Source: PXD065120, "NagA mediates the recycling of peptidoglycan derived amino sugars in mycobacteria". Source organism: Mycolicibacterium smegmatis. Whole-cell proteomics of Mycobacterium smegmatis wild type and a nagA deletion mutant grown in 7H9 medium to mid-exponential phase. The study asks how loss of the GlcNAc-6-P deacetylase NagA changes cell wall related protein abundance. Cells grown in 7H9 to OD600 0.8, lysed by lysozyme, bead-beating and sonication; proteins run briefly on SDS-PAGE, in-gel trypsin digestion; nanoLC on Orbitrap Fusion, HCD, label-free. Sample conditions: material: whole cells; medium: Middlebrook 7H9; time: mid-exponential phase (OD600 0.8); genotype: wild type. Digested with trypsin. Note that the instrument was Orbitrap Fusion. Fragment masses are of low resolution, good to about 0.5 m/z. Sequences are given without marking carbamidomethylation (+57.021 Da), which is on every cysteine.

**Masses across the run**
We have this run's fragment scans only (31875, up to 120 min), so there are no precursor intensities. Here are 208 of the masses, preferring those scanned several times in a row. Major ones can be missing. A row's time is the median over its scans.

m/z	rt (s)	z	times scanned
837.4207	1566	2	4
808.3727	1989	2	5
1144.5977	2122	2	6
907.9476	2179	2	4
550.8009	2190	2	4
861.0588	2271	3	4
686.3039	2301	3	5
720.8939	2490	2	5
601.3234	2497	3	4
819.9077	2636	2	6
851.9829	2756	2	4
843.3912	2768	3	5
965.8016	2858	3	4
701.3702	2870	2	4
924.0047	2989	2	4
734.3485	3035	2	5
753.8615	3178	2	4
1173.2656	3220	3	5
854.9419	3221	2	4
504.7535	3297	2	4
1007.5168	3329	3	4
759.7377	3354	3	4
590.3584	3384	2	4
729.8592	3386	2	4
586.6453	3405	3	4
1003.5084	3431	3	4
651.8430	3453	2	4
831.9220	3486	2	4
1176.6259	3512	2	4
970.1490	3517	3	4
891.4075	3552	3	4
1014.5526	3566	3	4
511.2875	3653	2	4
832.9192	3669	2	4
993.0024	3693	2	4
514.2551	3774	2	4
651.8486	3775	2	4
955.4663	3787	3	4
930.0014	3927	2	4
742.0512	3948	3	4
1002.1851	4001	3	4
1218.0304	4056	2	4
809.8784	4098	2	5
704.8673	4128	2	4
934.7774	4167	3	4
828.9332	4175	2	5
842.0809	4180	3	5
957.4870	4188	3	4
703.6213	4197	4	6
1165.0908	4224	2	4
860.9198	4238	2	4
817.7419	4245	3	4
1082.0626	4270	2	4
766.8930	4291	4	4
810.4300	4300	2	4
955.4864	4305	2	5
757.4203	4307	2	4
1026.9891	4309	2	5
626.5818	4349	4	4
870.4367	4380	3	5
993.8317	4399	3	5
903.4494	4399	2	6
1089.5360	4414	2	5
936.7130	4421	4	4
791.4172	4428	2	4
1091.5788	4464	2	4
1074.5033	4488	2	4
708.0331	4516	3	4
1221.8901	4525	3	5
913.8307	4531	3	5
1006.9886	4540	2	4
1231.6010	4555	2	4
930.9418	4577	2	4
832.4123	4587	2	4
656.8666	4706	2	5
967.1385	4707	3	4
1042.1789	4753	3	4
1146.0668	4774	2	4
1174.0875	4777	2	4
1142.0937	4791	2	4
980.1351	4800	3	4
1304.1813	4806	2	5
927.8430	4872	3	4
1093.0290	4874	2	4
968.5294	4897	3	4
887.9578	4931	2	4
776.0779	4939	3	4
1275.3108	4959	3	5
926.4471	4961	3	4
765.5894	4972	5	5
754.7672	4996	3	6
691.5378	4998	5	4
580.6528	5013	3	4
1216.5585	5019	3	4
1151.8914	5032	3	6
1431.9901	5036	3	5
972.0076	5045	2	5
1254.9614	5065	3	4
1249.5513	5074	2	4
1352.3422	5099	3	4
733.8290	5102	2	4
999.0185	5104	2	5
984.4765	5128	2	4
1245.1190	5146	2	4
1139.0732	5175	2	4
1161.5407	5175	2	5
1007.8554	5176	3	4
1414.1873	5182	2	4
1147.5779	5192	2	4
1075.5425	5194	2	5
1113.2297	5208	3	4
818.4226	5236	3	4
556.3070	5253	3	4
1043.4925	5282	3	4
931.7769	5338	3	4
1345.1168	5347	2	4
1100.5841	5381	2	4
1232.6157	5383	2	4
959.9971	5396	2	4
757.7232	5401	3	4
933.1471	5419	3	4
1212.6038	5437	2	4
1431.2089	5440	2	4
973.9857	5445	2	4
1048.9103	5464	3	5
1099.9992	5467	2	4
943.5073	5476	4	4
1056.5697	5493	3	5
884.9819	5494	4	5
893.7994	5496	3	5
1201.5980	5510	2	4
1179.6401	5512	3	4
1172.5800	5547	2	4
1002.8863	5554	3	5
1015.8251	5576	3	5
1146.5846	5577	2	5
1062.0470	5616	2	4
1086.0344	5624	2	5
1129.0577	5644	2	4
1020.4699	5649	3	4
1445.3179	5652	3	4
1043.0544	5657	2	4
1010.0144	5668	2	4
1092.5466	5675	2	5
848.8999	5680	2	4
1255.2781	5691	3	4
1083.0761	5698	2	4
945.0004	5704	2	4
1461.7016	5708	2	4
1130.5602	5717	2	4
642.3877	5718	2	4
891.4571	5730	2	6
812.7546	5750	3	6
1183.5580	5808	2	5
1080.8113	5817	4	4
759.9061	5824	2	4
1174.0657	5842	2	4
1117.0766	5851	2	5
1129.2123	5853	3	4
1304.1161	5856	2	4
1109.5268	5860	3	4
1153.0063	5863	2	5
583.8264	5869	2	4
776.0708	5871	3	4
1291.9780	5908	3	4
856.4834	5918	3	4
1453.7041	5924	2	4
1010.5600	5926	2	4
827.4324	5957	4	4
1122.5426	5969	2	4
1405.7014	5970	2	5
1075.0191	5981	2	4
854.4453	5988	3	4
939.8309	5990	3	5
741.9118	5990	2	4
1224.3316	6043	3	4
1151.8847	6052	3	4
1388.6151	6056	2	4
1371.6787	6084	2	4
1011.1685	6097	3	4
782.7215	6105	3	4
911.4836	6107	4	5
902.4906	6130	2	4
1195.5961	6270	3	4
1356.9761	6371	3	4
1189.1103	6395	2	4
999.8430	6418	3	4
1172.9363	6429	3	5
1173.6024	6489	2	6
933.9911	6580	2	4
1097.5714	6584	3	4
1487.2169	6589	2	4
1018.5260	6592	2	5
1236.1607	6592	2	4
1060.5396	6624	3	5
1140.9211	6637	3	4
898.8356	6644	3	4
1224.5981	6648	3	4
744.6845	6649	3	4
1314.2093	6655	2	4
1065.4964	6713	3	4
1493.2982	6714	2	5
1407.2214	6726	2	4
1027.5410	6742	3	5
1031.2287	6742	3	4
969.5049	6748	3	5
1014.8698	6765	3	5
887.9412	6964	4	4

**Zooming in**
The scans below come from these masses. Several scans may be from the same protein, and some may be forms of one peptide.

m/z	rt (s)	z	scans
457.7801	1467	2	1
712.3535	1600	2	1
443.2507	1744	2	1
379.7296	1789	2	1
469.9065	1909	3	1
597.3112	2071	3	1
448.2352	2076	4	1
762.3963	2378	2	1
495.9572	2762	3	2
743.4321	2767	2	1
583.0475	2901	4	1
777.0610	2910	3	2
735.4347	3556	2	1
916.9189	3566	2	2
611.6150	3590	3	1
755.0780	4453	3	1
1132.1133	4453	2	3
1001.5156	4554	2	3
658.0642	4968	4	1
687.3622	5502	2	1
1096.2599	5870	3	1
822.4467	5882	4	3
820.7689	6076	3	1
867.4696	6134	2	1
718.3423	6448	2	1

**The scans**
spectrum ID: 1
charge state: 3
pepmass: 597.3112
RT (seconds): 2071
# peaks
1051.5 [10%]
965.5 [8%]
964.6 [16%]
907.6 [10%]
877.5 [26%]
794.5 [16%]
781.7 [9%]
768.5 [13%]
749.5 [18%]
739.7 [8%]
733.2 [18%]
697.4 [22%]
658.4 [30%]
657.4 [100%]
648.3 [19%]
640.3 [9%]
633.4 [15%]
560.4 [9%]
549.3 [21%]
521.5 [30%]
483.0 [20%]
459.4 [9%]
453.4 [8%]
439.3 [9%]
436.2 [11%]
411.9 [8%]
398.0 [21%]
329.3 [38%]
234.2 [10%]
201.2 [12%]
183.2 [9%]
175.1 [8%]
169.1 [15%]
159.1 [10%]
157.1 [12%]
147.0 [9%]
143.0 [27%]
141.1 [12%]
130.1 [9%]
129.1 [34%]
Potential peptides:
#1 IDPAKDADGLHPTNLGR: secure
From: Bifunctional protein FolD (folD, A0QSY5)
Assignments: 657.4 y6+, 329.3 y6++, 658.4 y6+ M+1, 521.5 y15+++, 697.4 y13++, 398.0 y7++, 733.2 y14++, 794.5 y7+, 964.6 y9+, 633.4 y12++, 201.2 a2+, 157.1 y1-H2O+, 907.6 y8+, 459.4 y4+, 560.4 y5+, 781.7 y15++, 640.3 b6+, 175.1 y1+, 965.5 y9+ M+1

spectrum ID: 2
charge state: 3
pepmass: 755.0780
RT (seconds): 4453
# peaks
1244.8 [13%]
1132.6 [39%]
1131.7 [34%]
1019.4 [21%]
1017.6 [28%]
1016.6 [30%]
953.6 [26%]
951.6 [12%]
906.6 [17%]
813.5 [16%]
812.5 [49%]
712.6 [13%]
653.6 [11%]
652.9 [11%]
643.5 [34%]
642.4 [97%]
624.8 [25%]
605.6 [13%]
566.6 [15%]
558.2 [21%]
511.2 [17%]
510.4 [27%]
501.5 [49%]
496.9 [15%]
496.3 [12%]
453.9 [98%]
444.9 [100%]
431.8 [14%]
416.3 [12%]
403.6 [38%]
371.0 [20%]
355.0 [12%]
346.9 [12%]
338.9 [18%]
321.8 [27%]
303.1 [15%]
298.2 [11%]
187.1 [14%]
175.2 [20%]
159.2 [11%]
Potential peptides:
#1 TLRPHAETLIDGFGIPEQLR: secure
From: acyl-CoA oxidase (MSMEG_4474, A0R0Q9)
Assignments: 453.9 b8++, 642.4 y5+, 812.5 y7+, 1132.6 b10+, 403.6 b7++, 1131.7 y10+, 643.5 y5+ M+1, 1016.6 y9+, 510.4 b9++, 321.8 y5++, 624.8 b11++, 1019.4 b9+, 175.2 y1+, 338.9 b6++, 906.6 b8+, 813.5 y7+ M+1, 566.6 y10++, 187.1 a2+, 1244.8 y11+, 416.3 y3+, 652.9 b12++

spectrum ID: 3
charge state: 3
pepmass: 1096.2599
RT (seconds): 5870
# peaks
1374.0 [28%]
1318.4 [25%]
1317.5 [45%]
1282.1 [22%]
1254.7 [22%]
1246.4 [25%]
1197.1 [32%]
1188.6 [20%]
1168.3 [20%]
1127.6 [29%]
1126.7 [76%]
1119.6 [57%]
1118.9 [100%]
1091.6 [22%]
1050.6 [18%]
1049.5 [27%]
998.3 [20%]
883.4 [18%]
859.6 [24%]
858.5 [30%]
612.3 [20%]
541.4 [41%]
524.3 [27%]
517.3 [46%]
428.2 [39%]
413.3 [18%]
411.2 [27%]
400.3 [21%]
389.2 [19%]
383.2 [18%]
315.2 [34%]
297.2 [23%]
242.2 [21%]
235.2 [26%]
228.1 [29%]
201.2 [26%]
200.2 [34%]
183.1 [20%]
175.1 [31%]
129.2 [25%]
Potential peptides:
#1 QADIIIAAVGVPHMVTADMVKPGAAVVDVGVSR: probable
From: Bifunctional protein FolD (folD, A0QSY5)
Assignments: 1118.9 y22++, 1126.7 y12+, 517.3 y5+, 1317.5 y27++, 541.4 b5+, 428.2 b4+, 315.2 b3+, 200.2 b2+, 1197.1 y24++, 175.1 y1+, 1127.6 y12+ M+1, 1374.0 y28++, 524.3 b5-NH3+, 411.2 b4-NH3+, 1246.4 y25++, 297.2 b3-H2O+, 1254.7 y13+, 1282.1 y26++, 400.3 y4-H2O+ or a4+, 183.1 b2-NH3+, 1168.3 y23++

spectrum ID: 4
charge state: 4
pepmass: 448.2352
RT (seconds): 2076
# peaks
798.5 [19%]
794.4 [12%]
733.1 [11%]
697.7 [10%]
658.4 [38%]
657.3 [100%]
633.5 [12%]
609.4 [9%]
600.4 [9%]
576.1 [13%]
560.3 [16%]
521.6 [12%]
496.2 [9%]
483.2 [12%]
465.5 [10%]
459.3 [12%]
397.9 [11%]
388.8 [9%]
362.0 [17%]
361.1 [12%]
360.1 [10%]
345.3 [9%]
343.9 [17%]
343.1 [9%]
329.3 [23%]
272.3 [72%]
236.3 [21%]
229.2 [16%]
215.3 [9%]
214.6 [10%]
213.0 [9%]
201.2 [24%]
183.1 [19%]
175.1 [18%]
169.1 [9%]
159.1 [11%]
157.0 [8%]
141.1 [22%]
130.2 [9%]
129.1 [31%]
Same neutral mass as scan 1, in a different charge state and at about the same time. Recurring here: that scan's y6+, y6++, y7+, y7++, y12++, y13++, y14++ and y15+++.
Potential peptides:
#1 IDPAKDADGLHPTNLGR: secure
From: Bifunctional protein FolD (folD, A0QSY5)
Assignments: 657.3 y6+, 658.4 y6+ M+1, 201.2 a2+, 329.3 y6++, 175.1 y1+, 229.2 b2+, 560.3 y5+, 576.1 y11++, 794.4 y7+, 459.3 y4+, 633.5 y12++, 521.6 y15+++, 397.9 y7++, 733.1 y14++, 697.7 y13++, 345.3 y3+

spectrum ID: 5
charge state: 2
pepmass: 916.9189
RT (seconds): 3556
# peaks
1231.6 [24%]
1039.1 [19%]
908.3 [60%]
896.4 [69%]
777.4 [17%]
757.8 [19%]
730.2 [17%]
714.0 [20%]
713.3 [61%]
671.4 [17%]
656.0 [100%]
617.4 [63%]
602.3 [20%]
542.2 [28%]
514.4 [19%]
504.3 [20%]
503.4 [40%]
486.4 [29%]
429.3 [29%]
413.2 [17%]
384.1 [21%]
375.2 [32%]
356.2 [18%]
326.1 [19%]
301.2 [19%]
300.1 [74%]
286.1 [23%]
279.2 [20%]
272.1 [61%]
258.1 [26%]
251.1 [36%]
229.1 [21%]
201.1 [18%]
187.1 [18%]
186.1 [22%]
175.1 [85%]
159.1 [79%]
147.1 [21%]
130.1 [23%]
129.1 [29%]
Potential peptides:
#1 MFEDREEYMVASVAR: secure
From: acyl-CoA oxidase (MSMEG_4474, A0R0Q9)
Assignments: 656.0 y11++, 175.1 y1+, 896.4 y8+, 713.3 y12++, 908.3 precursor-H2O++, 503.4 y5+, 251.1 a2+, 1231.6 b9+, 229.1 y2-NH3+, 602.3 y6+, 279.2 b2+

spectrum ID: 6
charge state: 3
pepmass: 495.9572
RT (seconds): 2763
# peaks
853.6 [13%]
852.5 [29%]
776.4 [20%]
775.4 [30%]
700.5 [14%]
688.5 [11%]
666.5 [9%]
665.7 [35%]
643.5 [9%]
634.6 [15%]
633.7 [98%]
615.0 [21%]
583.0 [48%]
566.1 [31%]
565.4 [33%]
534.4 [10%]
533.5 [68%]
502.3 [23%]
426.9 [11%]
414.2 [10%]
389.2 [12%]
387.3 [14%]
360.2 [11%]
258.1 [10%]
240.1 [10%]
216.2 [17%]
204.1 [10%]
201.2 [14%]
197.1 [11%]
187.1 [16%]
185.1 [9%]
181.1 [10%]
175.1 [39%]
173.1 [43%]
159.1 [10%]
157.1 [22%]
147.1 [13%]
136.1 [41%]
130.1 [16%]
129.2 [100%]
Potential peptides:
#1 GVTVGRPM[+15.9949]GLLLTR: secure
From: Bifunctional protein FolD (folD, A0QSY5)
Assignments: 129.2 a2+, 175.1 y1+, 665.7 y12++, 565.4 y10++, 502.3 y4+, 157.1 b2+, 615.0 y11++, 389.2 y3+, 240.1 b3-H2O+, 414.2 b5+, 258.1 b3+

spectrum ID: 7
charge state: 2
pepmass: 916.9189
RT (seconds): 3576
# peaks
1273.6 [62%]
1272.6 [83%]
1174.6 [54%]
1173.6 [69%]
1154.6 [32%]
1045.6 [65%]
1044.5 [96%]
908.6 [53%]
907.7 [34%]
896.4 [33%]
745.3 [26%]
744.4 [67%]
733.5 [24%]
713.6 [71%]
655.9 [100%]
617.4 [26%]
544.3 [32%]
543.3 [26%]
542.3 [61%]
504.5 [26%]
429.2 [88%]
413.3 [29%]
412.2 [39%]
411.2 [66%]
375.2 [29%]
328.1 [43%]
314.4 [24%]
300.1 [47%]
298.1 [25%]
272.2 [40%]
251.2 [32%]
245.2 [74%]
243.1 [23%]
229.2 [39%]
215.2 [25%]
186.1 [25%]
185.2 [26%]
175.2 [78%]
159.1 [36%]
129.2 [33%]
Same precursor as scan 5 and at about the same time. Shared peaks include that scan's y1+, y8+, y11++ and y12++.
Potential peptides:
#1 MFEDREEYMVASVAR: secure
From: acyl-CoA oxidase (MSMEG_4474, A0R0Q9)
Assignments: 655.9 y11++, 175.2 y1+, 713.6 y12++, 907.7 precursor-H2O++, 896.4 y8+, 1154.6 y10+, 251.2 a2+, 504.5 y9-H2O++, 733.5 y7+

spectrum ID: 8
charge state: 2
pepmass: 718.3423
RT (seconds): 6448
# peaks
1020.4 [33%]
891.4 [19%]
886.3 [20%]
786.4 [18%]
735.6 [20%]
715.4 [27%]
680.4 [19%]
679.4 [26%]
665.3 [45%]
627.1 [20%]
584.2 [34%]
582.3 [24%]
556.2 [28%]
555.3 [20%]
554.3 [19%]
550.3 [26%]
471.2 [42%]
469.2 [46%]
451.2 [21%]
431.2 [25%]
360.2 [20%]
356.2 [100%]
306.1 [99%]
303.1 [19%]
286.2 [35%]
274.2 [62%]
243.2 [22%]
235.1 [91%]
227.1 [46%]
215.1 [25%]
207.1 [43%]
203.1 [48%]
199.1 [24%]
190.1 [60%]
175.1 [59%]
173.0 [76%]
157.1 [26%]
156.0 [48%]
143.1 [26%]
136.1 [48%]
Potential peptides:
#1 YAAMLDPEELLNG: secure
From: acyl-CoA oxidase (MSMEG_4474, A0R0Q9)
Assignments: 306.1 b3+, 235.1 b2+, 173.0 y2-NH3+, 190.1 y2+, 665.3 b6+, 207.1 a2+, 286.2 y3-NH3+, 1020.4 b9+, 550.3 b5+, 886.3 y8+, 303.1 y3+, 891.4 b8+

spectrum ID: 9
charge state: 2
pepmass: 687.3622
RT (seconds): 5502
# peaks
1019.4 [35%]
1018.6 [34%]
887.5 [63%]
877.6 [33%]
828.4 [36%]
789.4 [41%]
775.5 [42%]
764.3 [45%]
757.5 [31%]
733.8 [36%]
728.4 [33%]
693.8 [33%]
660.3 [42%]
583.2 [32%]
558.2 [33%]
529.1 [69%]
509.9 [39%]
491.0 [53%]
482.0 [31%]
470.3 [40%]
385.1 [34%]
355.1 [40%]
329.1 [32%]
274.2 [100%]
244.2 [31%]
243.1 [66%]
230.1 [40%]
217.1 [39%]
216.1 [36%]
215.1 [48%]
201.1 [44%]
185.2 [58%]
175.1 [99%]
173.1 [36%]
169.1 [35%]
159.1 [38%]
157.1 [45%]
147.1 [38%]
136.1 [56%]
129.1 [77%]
Potential peptides:
#1 NAQRAMRAAQTR: favoured
From: Regulatory protein (MSMEI_3880, I7FNQ5), if the peptide is right
Assignments: 175.1 y1+, 157.1 y1-H2O+, 470.3 b4+, 828.4 b7+, 169.1 b2-NH3+

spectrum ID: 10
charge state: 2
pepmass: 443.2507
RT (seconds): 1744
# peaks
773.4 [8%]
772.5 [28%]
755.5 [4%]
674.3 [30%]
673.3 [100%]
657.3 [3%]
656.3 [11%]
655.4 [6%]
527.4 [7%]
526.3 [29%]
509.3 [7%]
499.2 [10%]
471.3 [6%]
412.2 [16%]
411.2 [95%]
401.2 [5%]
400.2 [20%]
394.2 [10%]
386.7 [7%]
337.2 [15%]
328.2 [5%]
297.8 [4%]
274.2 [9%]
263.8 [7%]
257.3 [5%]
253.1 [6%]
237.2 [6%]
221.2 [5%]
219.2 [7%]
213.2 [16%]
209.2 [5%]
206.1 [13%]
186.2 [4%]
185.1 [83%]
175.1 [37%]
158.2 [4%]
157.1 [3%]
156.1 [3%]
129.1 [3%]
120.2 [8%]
Potential peptides:
#1 IVFDHVR: secure
From: acyl-CoA oxidase (MSMEG_4474, A0R0Q9)
Assignments: 673.3 y5+, 411.2 y3+, 185.1 a2+, 175.1 y1+, 674.3 y5+ M+1, 526.3 y4+, 772.5 y6+, 213.2 b2+, 412.2 y3+ M+1, 337.2 y5++, 656.3 y5-NH3+, 394.2 y3-NH3+, 274.2 y2+, 120.2 imm. F, 773.4 y6+ M+1, 527.4 y4+ M+1, 263.8 y4++, 386.7 y6++, 509.3 y4-NH3+, 655.4 y5-H2O+, 257.3 y2-NH3+, 755.5 y6-NH3+, 158.2 y1-NH3+, 657.3 y5-NH3+ M+1

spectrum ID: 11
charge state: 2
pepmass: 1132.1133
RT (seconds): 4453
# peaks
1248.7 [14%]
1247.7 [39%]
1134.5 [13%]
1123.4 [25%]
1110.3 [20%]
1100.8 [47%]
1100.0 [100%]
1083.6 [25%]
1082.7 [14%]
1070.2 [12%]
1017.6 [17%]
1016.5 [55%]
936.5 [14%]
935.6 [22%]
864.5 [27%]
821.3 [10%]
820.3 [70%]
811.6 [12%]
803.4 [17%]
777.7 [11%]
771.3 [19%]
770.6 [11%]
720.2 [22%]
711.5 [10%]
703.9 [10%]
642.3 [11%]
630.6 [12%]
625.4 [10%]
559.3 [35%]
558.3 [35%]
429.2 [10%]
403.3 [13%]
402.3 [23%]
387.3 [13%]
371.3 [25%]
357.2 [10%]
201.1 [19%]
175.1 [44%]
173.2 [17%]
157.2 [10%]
The same neutral mass as scan 2, in a different charge state and at about the same time. Shared peaks include that scan's y1+, y5+ and y9+.
Potential peptides:
#1 TLRPHAETLIDGFGIPEQLR: uncertain
From: acyl-CoA oxidase (MSMEG_4474, A0R0Q9), if the peptide is right
Assignments: 1016.5 y9+, 175.1 y1+, 1247.7 b11+, 1123.4 precursor-H2O++, 371.3 b3+, 1017.6 y9+ M+1, 1248.7 b11+ M+1, 811.6 b15++, 642.3 y5+, 157.2 y1-H2O+, 625.4 y5-NH3+

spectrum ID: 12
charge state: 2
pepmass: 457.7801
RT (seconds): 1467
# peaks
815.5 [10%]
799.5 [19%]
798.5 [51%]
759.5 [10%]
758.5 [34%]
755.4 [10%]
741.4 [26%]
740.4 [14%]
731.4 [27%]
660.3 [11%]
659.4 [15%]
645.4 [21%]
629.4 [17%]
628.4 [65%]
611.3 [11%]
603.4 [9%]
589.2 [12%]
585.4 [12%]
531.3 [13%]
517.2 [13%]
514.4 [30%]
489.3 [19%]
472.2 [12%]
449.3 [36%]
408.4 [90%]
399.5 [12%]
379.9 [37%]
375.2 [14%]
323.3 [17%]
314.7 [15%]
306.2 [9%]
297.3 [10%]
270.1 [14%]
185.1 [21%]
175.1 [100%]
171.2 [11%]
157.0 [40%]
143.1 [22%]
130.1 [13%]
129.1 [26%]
Potential peptides:
#1 VGINSIRR: secure
From: Bifunctional protein FolD (folD, A0QSY5)
Assignments: 175.1 y1+, 408.4 y7++, 628.4 y5-NH3+, 157.0 b2+, 379.9 y6++, 758.5 y6+, 129.1 a2+, 645.4 y5+, 323.3 y5++, 629.4 y5-NH3+ M+1, 740.4 b7+, 270.1 b3+, 531.3 y4+, 815.5 y7+, 759.5 y6+ M+1

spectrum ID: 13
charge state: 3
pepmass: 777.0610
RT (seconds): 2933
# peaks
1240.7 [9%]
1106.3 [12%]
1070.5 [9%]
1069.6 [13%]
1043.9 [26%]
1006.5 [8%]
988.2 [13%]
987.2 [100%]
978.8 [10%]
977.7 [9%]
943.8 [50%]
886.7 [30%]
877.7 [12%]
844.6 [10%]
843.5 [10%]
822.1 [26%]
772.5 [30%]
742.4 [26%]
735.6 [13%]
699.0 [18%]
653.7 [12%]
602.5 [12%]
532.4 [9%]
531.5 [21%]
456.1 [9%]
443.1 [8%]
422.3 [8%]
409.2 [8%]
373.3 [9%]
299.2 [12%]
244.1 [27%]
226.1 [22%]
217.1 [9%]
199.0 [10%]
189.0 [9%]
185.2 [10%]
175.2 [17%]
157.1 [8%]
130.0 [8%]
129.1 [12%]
Potential peptides:
#1 ENLSNEVFRPHYTPNTAIAR: secure
From: acyl-CoA oxidase (MSMEG_4474, A0R0Q9)
Assignments: 987.2 y17++, 943.8 y16++, 772.5 y13++, 886.7 y15++, 244.1 b2+, 1043.9 y18++, 742.4 y7+, 822.1 y14++, 226.1 b2-H2O+, 699.0 y12++, 175.2 y1+, 877.7 y15-H2O++, 843.5 y8+, 1240.7 y11+, 1006.5 y9+, 157.1 y1-H2O+, 422.3 y8++

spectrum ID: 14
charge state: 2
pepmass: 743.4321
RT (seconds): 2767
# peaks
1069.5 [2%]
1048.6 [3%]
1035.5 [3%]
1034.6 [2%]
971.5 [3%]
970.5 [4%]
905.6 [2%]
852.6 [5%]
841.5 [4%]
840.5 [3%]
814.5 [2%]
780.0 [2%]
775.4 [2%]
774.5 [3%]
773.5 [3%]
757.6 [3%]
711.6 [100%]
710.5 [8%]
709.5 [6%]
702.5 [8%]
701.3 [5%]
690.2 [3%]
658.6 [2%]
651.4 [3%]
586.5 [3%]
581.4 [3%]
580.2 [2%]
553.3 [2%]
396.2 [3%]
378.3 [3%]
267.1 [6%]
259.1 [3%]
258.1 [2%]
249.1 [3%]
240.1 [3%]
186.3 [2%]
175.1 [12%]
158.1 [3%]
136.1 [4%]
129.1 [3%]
Potential peptides:
#1 GVTVGRPM[+15.9949]GLLLTR: uncertain
From: Bifunctional protein FolD (folD, A0QSY5), if the peptide is right
Assignments: 175.1 y1+, 129.1 a2+, 396.2 b5-H2O+, 259.1 y2-NH3+, 240.1 b3-H2O+, 158.1 y1-NH3+, 553.3 b6-NH3+, 814.5 b8+

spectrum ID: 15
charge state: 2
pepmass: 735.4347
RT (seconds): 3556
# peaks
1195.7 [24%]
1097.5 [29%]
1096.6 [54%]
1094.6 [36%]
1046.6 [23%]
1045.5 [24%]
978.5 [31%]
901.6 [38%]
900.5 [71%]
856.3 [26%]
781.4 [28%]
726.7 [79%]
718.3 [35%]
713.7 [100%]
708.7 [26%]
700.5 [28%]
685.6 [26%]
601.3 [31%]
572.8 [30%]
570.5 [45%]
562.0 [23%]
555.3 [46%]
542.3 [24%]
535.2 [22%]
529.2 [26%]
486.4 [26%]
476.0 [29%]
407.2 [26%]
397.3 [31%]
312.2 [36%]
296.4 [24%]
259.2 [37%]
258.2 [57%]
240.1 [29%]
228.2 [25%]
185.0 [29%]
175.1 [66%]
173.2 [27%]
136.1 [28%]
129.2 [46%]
Potential peptides:
#1 GVTVGRPMGLLLTR: probable
From: Bifunctional protein FolD (folD, A0QSY5)
Assignments: 726.7 precursor-H2O++, 900.5 y8+, 175.1 y1+, 258.2 b3+, 129.2 a2+, 570.5 b6+, 901.6 y8+ M+1, 240.1 b3-H2O+, 781.4 b8-NH3+, 529.2 y9++, 542.3 a6+, 1195.7 y11-NH3+

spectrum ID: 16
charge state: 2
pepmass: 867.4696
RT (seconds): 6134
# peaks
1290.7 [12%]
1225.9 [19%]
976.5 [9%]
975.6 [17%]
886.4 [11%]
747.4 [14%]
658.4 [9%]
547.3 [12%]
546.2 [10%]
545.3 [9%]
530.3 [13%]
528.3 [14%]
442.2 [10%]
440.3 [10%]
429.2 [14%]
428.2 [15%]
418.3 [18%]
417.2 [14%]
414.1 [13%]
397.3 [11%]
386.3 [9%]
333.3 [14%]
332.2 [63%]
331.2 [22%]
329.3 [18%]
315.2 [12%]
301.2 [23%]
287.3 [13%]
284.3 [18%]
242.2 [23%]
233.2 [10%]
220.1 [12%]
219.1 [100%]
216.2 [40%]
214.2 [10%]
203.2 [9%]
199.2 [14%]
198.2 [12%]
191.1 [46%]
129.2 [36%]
Potential peptides:
#1 AFLLTNVVEAEESKLA: secure
From: Bifunctional protein FolD (folD, A0QSY5)
Assignments: 219.1 b2+, 332.2 b3+, 191.1 a2+, 331.2 y3+, 418.3 y4+, 975.6 y9+, 428.2 b4-NH3+, 528.3 b5-H2O+, 747.4 y7+, 530.3 y5-NH3+, 547.3 y5+, 315.2 b3-NH3+, 546.2 b5+, 203.2 y2+, 658.4 y6-H2O+, 976.5 y9+ M+1

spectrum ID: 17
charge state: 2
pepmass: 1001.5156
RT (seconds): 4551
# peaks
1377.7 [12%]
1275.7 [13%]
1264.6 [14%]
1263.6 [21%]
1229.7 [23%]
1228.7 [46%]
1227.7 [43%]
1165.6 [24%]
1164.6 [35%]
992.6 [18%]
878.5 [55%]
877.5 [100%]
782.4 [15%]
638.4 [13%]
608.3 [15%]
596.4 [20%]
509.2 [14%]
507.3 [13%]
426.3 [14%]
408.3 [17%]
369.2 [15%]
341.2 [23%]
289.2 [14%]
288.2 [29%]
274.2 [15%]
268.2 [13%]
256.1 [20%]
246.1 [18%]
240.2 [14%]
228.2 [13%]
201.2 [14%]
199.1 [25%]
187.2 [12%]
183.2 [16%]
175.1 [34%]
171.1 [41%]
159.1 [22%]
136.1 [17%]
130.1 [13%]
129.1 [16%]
Potential peptides:
#1 TPGLGTVLVGDDPGSQAYVR: secure
From: Bifunctional protein FolD (folD, A0QSY5)
Assignments: 877.5 y8+, 878.5 y8+ M+1, 171.1 a2+, 1164.6 y11+, 175.1 y1+, 199.1 b2+, 1165.6 y11+ M+1, 341.2 a4+, 1263.6 y12+, 256.1 b3+, 408.3 b5-H2O+, 136.1 imm. Y, 369.2 b4+, 608.3 b7-H2O+, 274.2 y2+, 1264.6 y12+ M+1, 426.3 b5+, 509.2 b6-H2O+, 228.2 a3+

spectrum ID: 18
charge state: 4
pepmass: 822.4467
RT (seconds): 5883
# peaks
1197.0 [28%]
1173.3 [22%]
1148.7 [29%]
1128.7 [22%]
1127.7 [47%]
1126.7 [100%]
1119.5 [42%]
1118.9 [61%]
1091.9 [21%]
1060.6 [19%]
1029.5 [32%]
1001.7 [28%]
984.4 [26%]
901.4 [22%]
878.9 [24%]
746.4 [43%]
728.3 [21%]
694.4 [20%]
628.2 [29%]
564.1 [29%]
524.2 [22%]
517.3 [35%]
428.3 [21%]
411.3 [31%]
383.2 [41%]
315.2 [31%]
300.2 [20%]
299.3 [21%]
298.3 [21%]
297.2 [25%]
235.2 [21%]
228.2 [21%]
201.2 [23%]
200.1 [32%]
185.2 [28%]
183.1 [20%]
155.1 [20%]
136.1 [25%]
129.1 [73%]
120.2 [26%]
Same neutral mass as scan 3, at another charge and at about the same time. The peaks in common include scan 3's b2+, b3+, b4+, y5+, y12+, y22++ and y24++.
Potential peptides:
#1 QADIIIAAVGVPHMVTADMVKPGAAVVDVGVSR: probable
From: Bifunctional protein FolD (folD, A0QSY5)
Assignments: 1126.7 y12+, 1118.9 y22++, 1127.7 y12+ M+1, 746.4 y22+++, 517.3 y5+, 1029.5 y11+, 200.1 b2+, 315.2 b3+, 1148.7 b12+, 628.2 y13++, 564.1 y12++, 1197.0 y24++, 1001.7 y20++, 297.2 b3-H2O+, 524.2 b5-NH3+, 428.3 b4+, 183.1 b2-NH3+

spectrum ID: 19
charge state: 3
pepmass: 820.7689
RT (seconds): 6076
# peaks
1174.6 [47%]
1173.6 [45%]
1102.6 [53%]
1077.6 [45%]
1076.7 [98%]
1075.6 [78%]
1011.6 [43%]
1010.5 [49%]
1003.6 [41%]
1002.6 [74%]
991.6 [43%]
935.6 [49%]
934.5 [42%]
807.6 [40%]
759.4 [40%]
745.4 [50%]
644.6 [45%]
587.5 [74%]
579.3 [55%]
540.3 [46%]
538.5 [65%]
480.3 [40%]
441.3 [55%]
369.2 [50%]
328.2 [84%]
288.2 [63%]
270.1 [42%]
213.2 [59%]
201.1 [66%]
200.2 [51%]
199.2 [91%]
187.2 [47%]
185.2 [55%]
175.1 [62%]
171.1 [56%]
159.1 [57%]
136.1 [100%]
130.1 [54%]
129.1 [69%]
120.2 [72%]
Potential peptides:
#1 AEEQRPIWYLVPDGVVQYVAK: probable
From: Probable nicotinate-nucleotide adenylyltransferase (nadD, A0R112)
Assignments: 136.1 imm. Y, 1075.6 y10+, 587.5 b9++ or y11++, 129.1 y1-H2O+, 201.1 b2+, 538.5 y10++, 159.1 imm. W, 1010.5 b8+, 1174.6 y11+, 1173.6 b9+, 644.6 y12++, 480.3 y4+

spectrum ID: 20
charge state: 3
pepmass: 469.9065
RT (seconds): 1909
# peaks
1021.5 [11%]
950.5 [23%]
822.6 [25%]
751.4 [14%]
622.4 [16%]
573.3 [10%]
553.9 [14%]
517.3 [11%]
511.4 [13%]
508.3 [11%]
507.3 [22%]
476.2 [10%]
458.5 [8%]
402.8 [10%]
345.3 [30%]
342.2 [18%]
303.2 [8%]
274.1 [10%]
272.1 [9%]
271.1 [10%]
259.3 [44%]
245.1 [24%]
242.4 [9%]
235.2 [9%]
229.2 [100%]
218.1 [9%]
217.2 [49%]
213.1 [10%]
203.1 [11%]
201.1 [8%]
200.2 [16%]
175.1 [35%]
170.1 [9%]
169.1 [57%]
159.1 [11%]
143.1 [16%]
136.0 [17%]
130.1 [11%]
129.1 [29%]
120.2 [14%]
Potential peptides:
#1 IMAAAGAAEDGFRK: secure
From: acyl-CoA oxidase (MSMEG_4474, A0R0Q9)
Assignments: 217.2 a2+, 129.1 y1-H2O+, 822.6 y7+, 245.1 b2+, 950.5 y9+, 507.3 y4+, 622.4 y5+, 120.2 imm. F, 751.4 y6+, 511.4 y10++, 1021.5 y10+, 402.8 y7-H2O++, 476.2 y9++, 573.3 y12-H2O++, 303.2 y2+

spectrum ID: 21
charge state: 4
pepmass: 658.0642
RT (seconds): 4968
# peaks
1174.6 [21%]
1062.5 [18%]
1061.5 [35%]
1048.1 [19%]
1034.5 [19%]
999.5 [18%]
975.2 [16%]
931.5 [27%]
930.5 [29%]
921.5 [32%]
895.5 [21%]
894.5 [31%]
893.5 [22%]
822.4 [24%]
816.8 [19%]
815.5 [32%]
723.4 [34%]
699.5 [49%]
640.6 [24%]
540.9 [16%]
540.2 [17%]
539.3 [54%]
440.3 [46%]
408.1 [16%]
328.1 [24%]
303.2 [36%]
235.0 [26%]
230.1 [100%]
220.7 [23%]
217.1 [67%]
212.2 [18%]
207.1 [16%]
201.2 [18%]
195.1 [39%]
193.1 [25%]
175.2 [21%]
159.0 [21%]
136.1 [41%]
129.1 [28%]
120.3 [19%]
Potential peptides:
#1 TQFSAPDDEHEVVIMDYLVHQR: secure
From: acyl-CoA oxidase (MSMEG_4474, A0R0Q9)
Assignments: 230.1 b2+, 539.3 y4+, 440.3 y3+, 136.1 imm. Y, 303.2 y2+, 1061.5 y8+, 815.5 y6+, 930.5 y7+, 220.7 y3++, 175.2 y1+, 1174.6 y9+, 1048.1 y17++, 1062.5 y8+ M+1, 999.5 y16++, 540.2 y4+ M+1, 408.1 y6++

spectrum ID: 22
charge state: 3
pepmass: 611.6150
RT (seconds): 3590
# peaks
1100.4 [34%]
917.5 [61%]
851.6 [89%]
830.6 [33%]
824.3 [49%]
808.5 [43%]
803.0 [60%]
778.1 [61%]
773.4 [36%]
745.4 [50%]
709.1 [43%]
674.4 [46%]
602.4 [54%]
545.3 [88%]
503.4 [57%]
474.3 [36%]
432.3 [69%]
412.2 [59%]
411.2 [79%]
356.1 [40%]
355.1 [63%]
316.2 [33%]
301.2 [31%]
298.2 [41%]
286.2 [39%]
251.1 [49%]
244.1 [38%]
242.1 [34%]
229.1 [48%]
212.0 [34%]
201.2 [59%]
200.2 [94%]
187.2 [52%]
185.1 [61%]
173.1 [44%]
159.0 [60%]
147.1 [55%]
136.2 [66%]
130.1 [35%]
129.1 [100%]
Potential peptides:
#1 MFEDREEYMVASVAR: secure
From: acyl-CoA oxidase (MSMEG_4474, A0R0Q9)
Assignments: 851.6 y14++, 432.3 y4+, 136.2 imm. Y, 778.1 y13++, 503.4 y5+, 602.4 y6+, 251.1 a2+, 808.5 b6+, 1100.4 b8+

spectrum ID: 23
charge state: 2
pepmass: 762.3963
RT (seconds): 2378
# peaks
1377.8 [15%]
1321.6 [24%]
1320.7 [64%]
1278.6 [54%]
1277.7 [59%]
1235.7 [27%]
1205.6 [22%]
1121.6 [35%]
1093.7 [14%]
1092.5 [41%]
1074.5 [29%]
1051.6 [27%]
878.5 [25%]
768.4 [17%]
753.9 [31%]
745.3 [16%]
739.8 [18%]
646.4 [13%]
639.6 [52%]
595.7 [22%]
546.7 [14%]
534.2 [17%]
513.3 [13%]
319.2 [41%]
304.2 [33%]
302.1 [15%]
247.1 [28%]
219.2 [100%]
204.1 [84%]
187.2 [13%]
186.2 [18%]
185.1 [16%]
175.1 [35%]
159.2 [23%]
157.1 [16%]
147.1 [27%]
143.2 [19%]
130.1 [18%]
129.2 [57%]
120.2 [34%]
Potential peptides:
#1 FVGVSRPGYELDGK: secure
From: Probable nicotinate-nucleotide adenylyltransferase (nadD, A0R112)
Assignments: 219.2 a2+, 204.1 y2+, 1320.7 b12+, 1277.7 y12+, 129.2 y1-H2O+, 1278.6 y12+ M+1, 639.6 y12++, 319.2 y3+, 1092.5 b10+, 1121.6 y10+, 304.2 b3+, 753.9 precursor-H2O++, 1074.5 b10-H2O+, 247.1 b2+, 147.1 y1+, 878.5 y8+, 1321.6 b12+ M+1, 1205.6 b11+, 186.2 y2-H2O+, 302.1 y3-NH3+, 1377.8 b13+, 1093.7 b10+ M+1, 646.4 b6+

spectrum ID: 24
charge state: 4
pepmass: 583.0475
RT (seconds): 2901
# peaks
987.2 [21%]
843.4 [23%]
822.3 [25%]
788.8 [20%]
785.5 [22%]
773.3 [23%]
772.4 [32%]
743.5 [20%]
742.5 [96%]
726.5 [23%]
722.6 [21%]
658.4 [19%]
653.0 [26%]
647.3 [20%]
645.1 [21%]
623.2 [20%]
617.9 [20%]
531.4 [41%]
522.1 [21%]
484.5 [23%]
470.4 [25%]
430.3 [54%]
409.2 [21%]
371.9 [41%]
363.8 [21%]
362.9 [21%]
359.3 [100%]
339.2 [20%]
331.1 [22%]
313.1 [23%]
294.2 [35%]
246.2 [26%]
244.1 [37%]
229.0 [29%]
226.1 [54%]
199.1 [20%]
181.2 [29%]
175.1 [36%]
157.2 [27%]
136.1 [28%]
The same neutral mass as scan 13, at another charge. Recurring here: scan 13's b2+, y1+, y7+, y13++, y14++ and y17++.
Potential peptides:
#1 ENLSNEVFRPHYTPNTAIAR: secure
From: acyl-CoA oxidase (MSMEG_4474, A0R0Q9)
Assignments: 359.3 y3+, 742.5 y7+, 430.3 y4+, 226.1 b2-H2O+, 371.9 y7++, 531.4 y5+, 244.1 b2+, 175.1 y1+, 772.4 y13++, 136.1 imm. Y, 157.2 y1-H2O+, 246.2 y2+, 822.3 y14++, 785.5 b13-H2O++, 987.2 y17++, 743.5 y7+ M+1, 339.2 b3-H2O+

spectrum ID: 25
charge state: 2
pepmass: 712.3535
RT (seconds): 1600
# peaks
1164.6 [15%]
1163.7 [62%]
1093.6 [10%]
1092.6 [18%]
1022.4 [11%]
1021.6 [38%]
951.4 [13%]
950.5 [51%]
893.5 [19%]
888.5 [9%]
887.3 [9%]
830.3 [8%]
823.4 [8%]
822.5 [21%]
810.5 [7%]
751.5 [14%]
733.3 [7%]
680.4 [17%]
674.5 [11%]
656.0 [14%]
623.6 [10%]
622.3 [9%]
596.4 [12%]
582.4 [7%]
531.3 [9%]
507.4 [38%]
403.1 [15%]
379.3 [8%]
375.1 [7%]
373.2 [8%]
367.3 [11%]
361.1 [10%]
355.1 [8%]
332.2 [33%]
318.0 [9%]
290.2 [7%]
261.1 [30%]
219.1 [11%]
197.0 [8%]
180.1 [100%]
Compared with scan 20, the neutral mass is about 15.99 Da heavier. The peaks in common include scan 20's y4+, y5+, y6+, y7+, y9+ and y10+. Moved by the same mass: that scan's b2+ to 261.1.
Potential peptides:
#1 IM[+15.9949]AAAGAAEDGFRK: secure
From: acyl-CoA oxidase (MSMEG_4474, A0R0Q9)
Assignments: 1163.7 y12+, 950.5 y9+, 1021.6 y10+, 507.4 y4+, 332.2 b3+, 261.1 b2+, 822.5 y7+, 893.5 y8+, 1092.6 y11+, 403.1 b4+, 1164.6 y12+ M+1, 751.5 y6+, 656.0 y13++, 951.4 y9+ M+1, 1022.4 y10+ M+1, 1093.6 y11+ M+1, 622.3 y5+, 531.3 b6+, 823.4 y7+ M+1, 733.3 y6-H2O+, 582.4 y12++, 375.1 a4+

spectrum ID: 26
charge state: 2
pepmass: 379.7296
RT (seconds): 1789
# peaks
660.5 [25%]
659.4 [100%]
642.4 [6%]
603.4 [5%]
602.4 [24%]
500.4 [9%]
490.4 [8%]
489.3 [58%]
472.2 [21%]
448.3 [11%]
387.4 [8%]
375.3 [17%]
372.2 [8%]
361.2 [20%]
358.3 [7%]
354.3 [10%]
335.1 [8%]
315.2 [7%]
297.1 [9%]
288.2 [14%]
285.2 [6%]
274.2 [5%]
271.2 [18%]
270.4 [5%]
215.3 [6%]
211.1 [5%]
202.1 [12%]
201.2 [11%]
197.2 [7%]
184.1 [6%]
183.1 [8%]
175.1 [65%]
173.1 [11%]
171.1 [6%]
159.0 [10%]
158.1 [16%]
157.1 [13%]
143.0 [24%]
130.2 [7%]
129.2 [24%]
Relative to scan 12, the neutral mass is about 156.10 Da lighter. Recurring here: scan 12's b2+ and y1+. Shifted by that mass: scan 12's y4+ to 375.3 (y3+ here), y5+ to 489.3 (y4+ here), y6+ to 602.4 (y5+ here), y7+ to 659.4 (y6+ here).
Potential peptides:
#1 VGINSIR: secure
From: Bifunctional protein FolD (folD, A0QSY5)
Assignments: 659.4 y6+, 175.1 y1+, 489.3 y4+, 660.5 y6+ M+1, 602.4 y5+, 129.2 a2+, 472.2 y4-NH3+, 271.2 y2-NH3+, 375.3 y3+, 158.1 y1-NH3+, 288.2 y2+, 157.1 b2+, 490.4 y4+ M+1, 358.3 y3-NH3+, 642.4 y6-NH3+, 603.4 y5+ M+1

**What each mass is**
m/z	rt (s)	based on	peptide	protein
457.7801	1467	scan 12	VGINSIRR	folD
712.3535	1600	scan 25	IM[+15.9949]AAAGAAEDGFRK	acyl-CoA oxidase (A0R0Q9)
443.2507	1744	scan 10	IVFDHVR	acyl-CoA oxidase (A0R0Q9)
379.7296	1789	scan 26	VGINSIR	folD
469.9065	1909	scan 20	IMAAAGAAEDGFRK	acyl-CoA oxidase (A0R0Q9)
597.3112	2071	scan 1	IDPAKDADGLHPTNLGR	folD
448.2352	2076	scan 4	IDPAKDADGLHPTNLGR	folD
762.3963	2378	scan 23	FVGVSRPGYELDGK	nadD
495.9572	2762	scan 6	GVTVGRPM[+15.9949]GLLLTR	folD
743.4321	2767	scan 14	GVTVGRPM[+15.9949]GLLLTR (uncertain)	folD, if the peptide is right
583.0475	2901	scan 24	ENLSNEVFRPHYTPNTAIAR	acyl-CoA oxidase (A0R0Q9)
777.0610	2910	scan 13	ENLSNEVFRPHYTPNTAIAR	acyl-CoA oxidase (A0R0Q9)
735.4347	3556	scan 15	GVTVGRPMGLLLTR	folD
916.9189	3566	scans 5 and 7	MFEDREEYMVASVAR	acyl-CoA oxidase (A0R0Q9)
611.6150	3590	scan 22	MFEDREEYMVASVAR	acyl-CoA oxidase (A0R0Q9)
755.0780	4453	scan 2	TLRPHAETLIDGFGIPEQLR	acyl-CoA oxidase (A0R0Q9)
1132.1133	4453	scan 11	TLRPHAETLIDGFGIPEQLR (uncertain)	acyl-CoA oxidase (A0R0Q9), if the peptide is right
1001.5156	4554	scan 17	TPGLGTVLVGDDPGSQAYVR	folD
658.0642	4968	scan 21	TQFSAPDDEHEVVIMDYLVHQR	acyl-CoA oxidase (A0R0Q9)
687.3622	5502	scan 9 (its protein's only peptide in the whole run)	NAQRAMRAAQTR (uncertain)	Regulatory protein (I7FNQ5), if the peptide is right (rests on one peptide)
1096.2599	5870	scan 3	QADIIIAAVGVPHMVTADMVKPGAAVVDVGVSR	folD
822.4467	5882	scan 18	QADIIIAAVGVPHMVTADMVKPGAAVVDVGVSR	folD
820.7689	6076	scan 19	AEEQRPIWYLVPDGVVQYVAK	nadD
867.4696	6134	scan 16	AFLLTNVVEAEESKLA	folD
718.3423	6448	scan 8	YAAMLDPEELLNG	acyl-CoA oxidase (A0R0Q9)

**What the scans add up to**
- Scans 1, 3, 4, 6, 12, 15, 16, 17, 18 and 26: 7 peptides of Bifunctional protein FolD (folD, A0QSY5). These scans cover residues 32-51, 60-67, 113-129, 167-180, 203-235 and 268-283 of its 283 residues. Scan 14 may belong here too.
- Scans 2, 5, 7, 8, 10, 13, 20, 21, 22, 24 and 25: 7 peptides of acyl-CoA oxidase (MSMEG_4474, A0R0Q9). These scans cover residues 25-44, 53-66, 235-241, 308-329, 497-511 and 608-640 of its 640 residues. Scan 11 may belong here too.
- Scans 19 and 23: 2 peptides of Probable nicotinate-nucleotide adenylyltransferase (nadD, A0R112). These scans cover residues 122-135 and 168-188 of its 213 residues.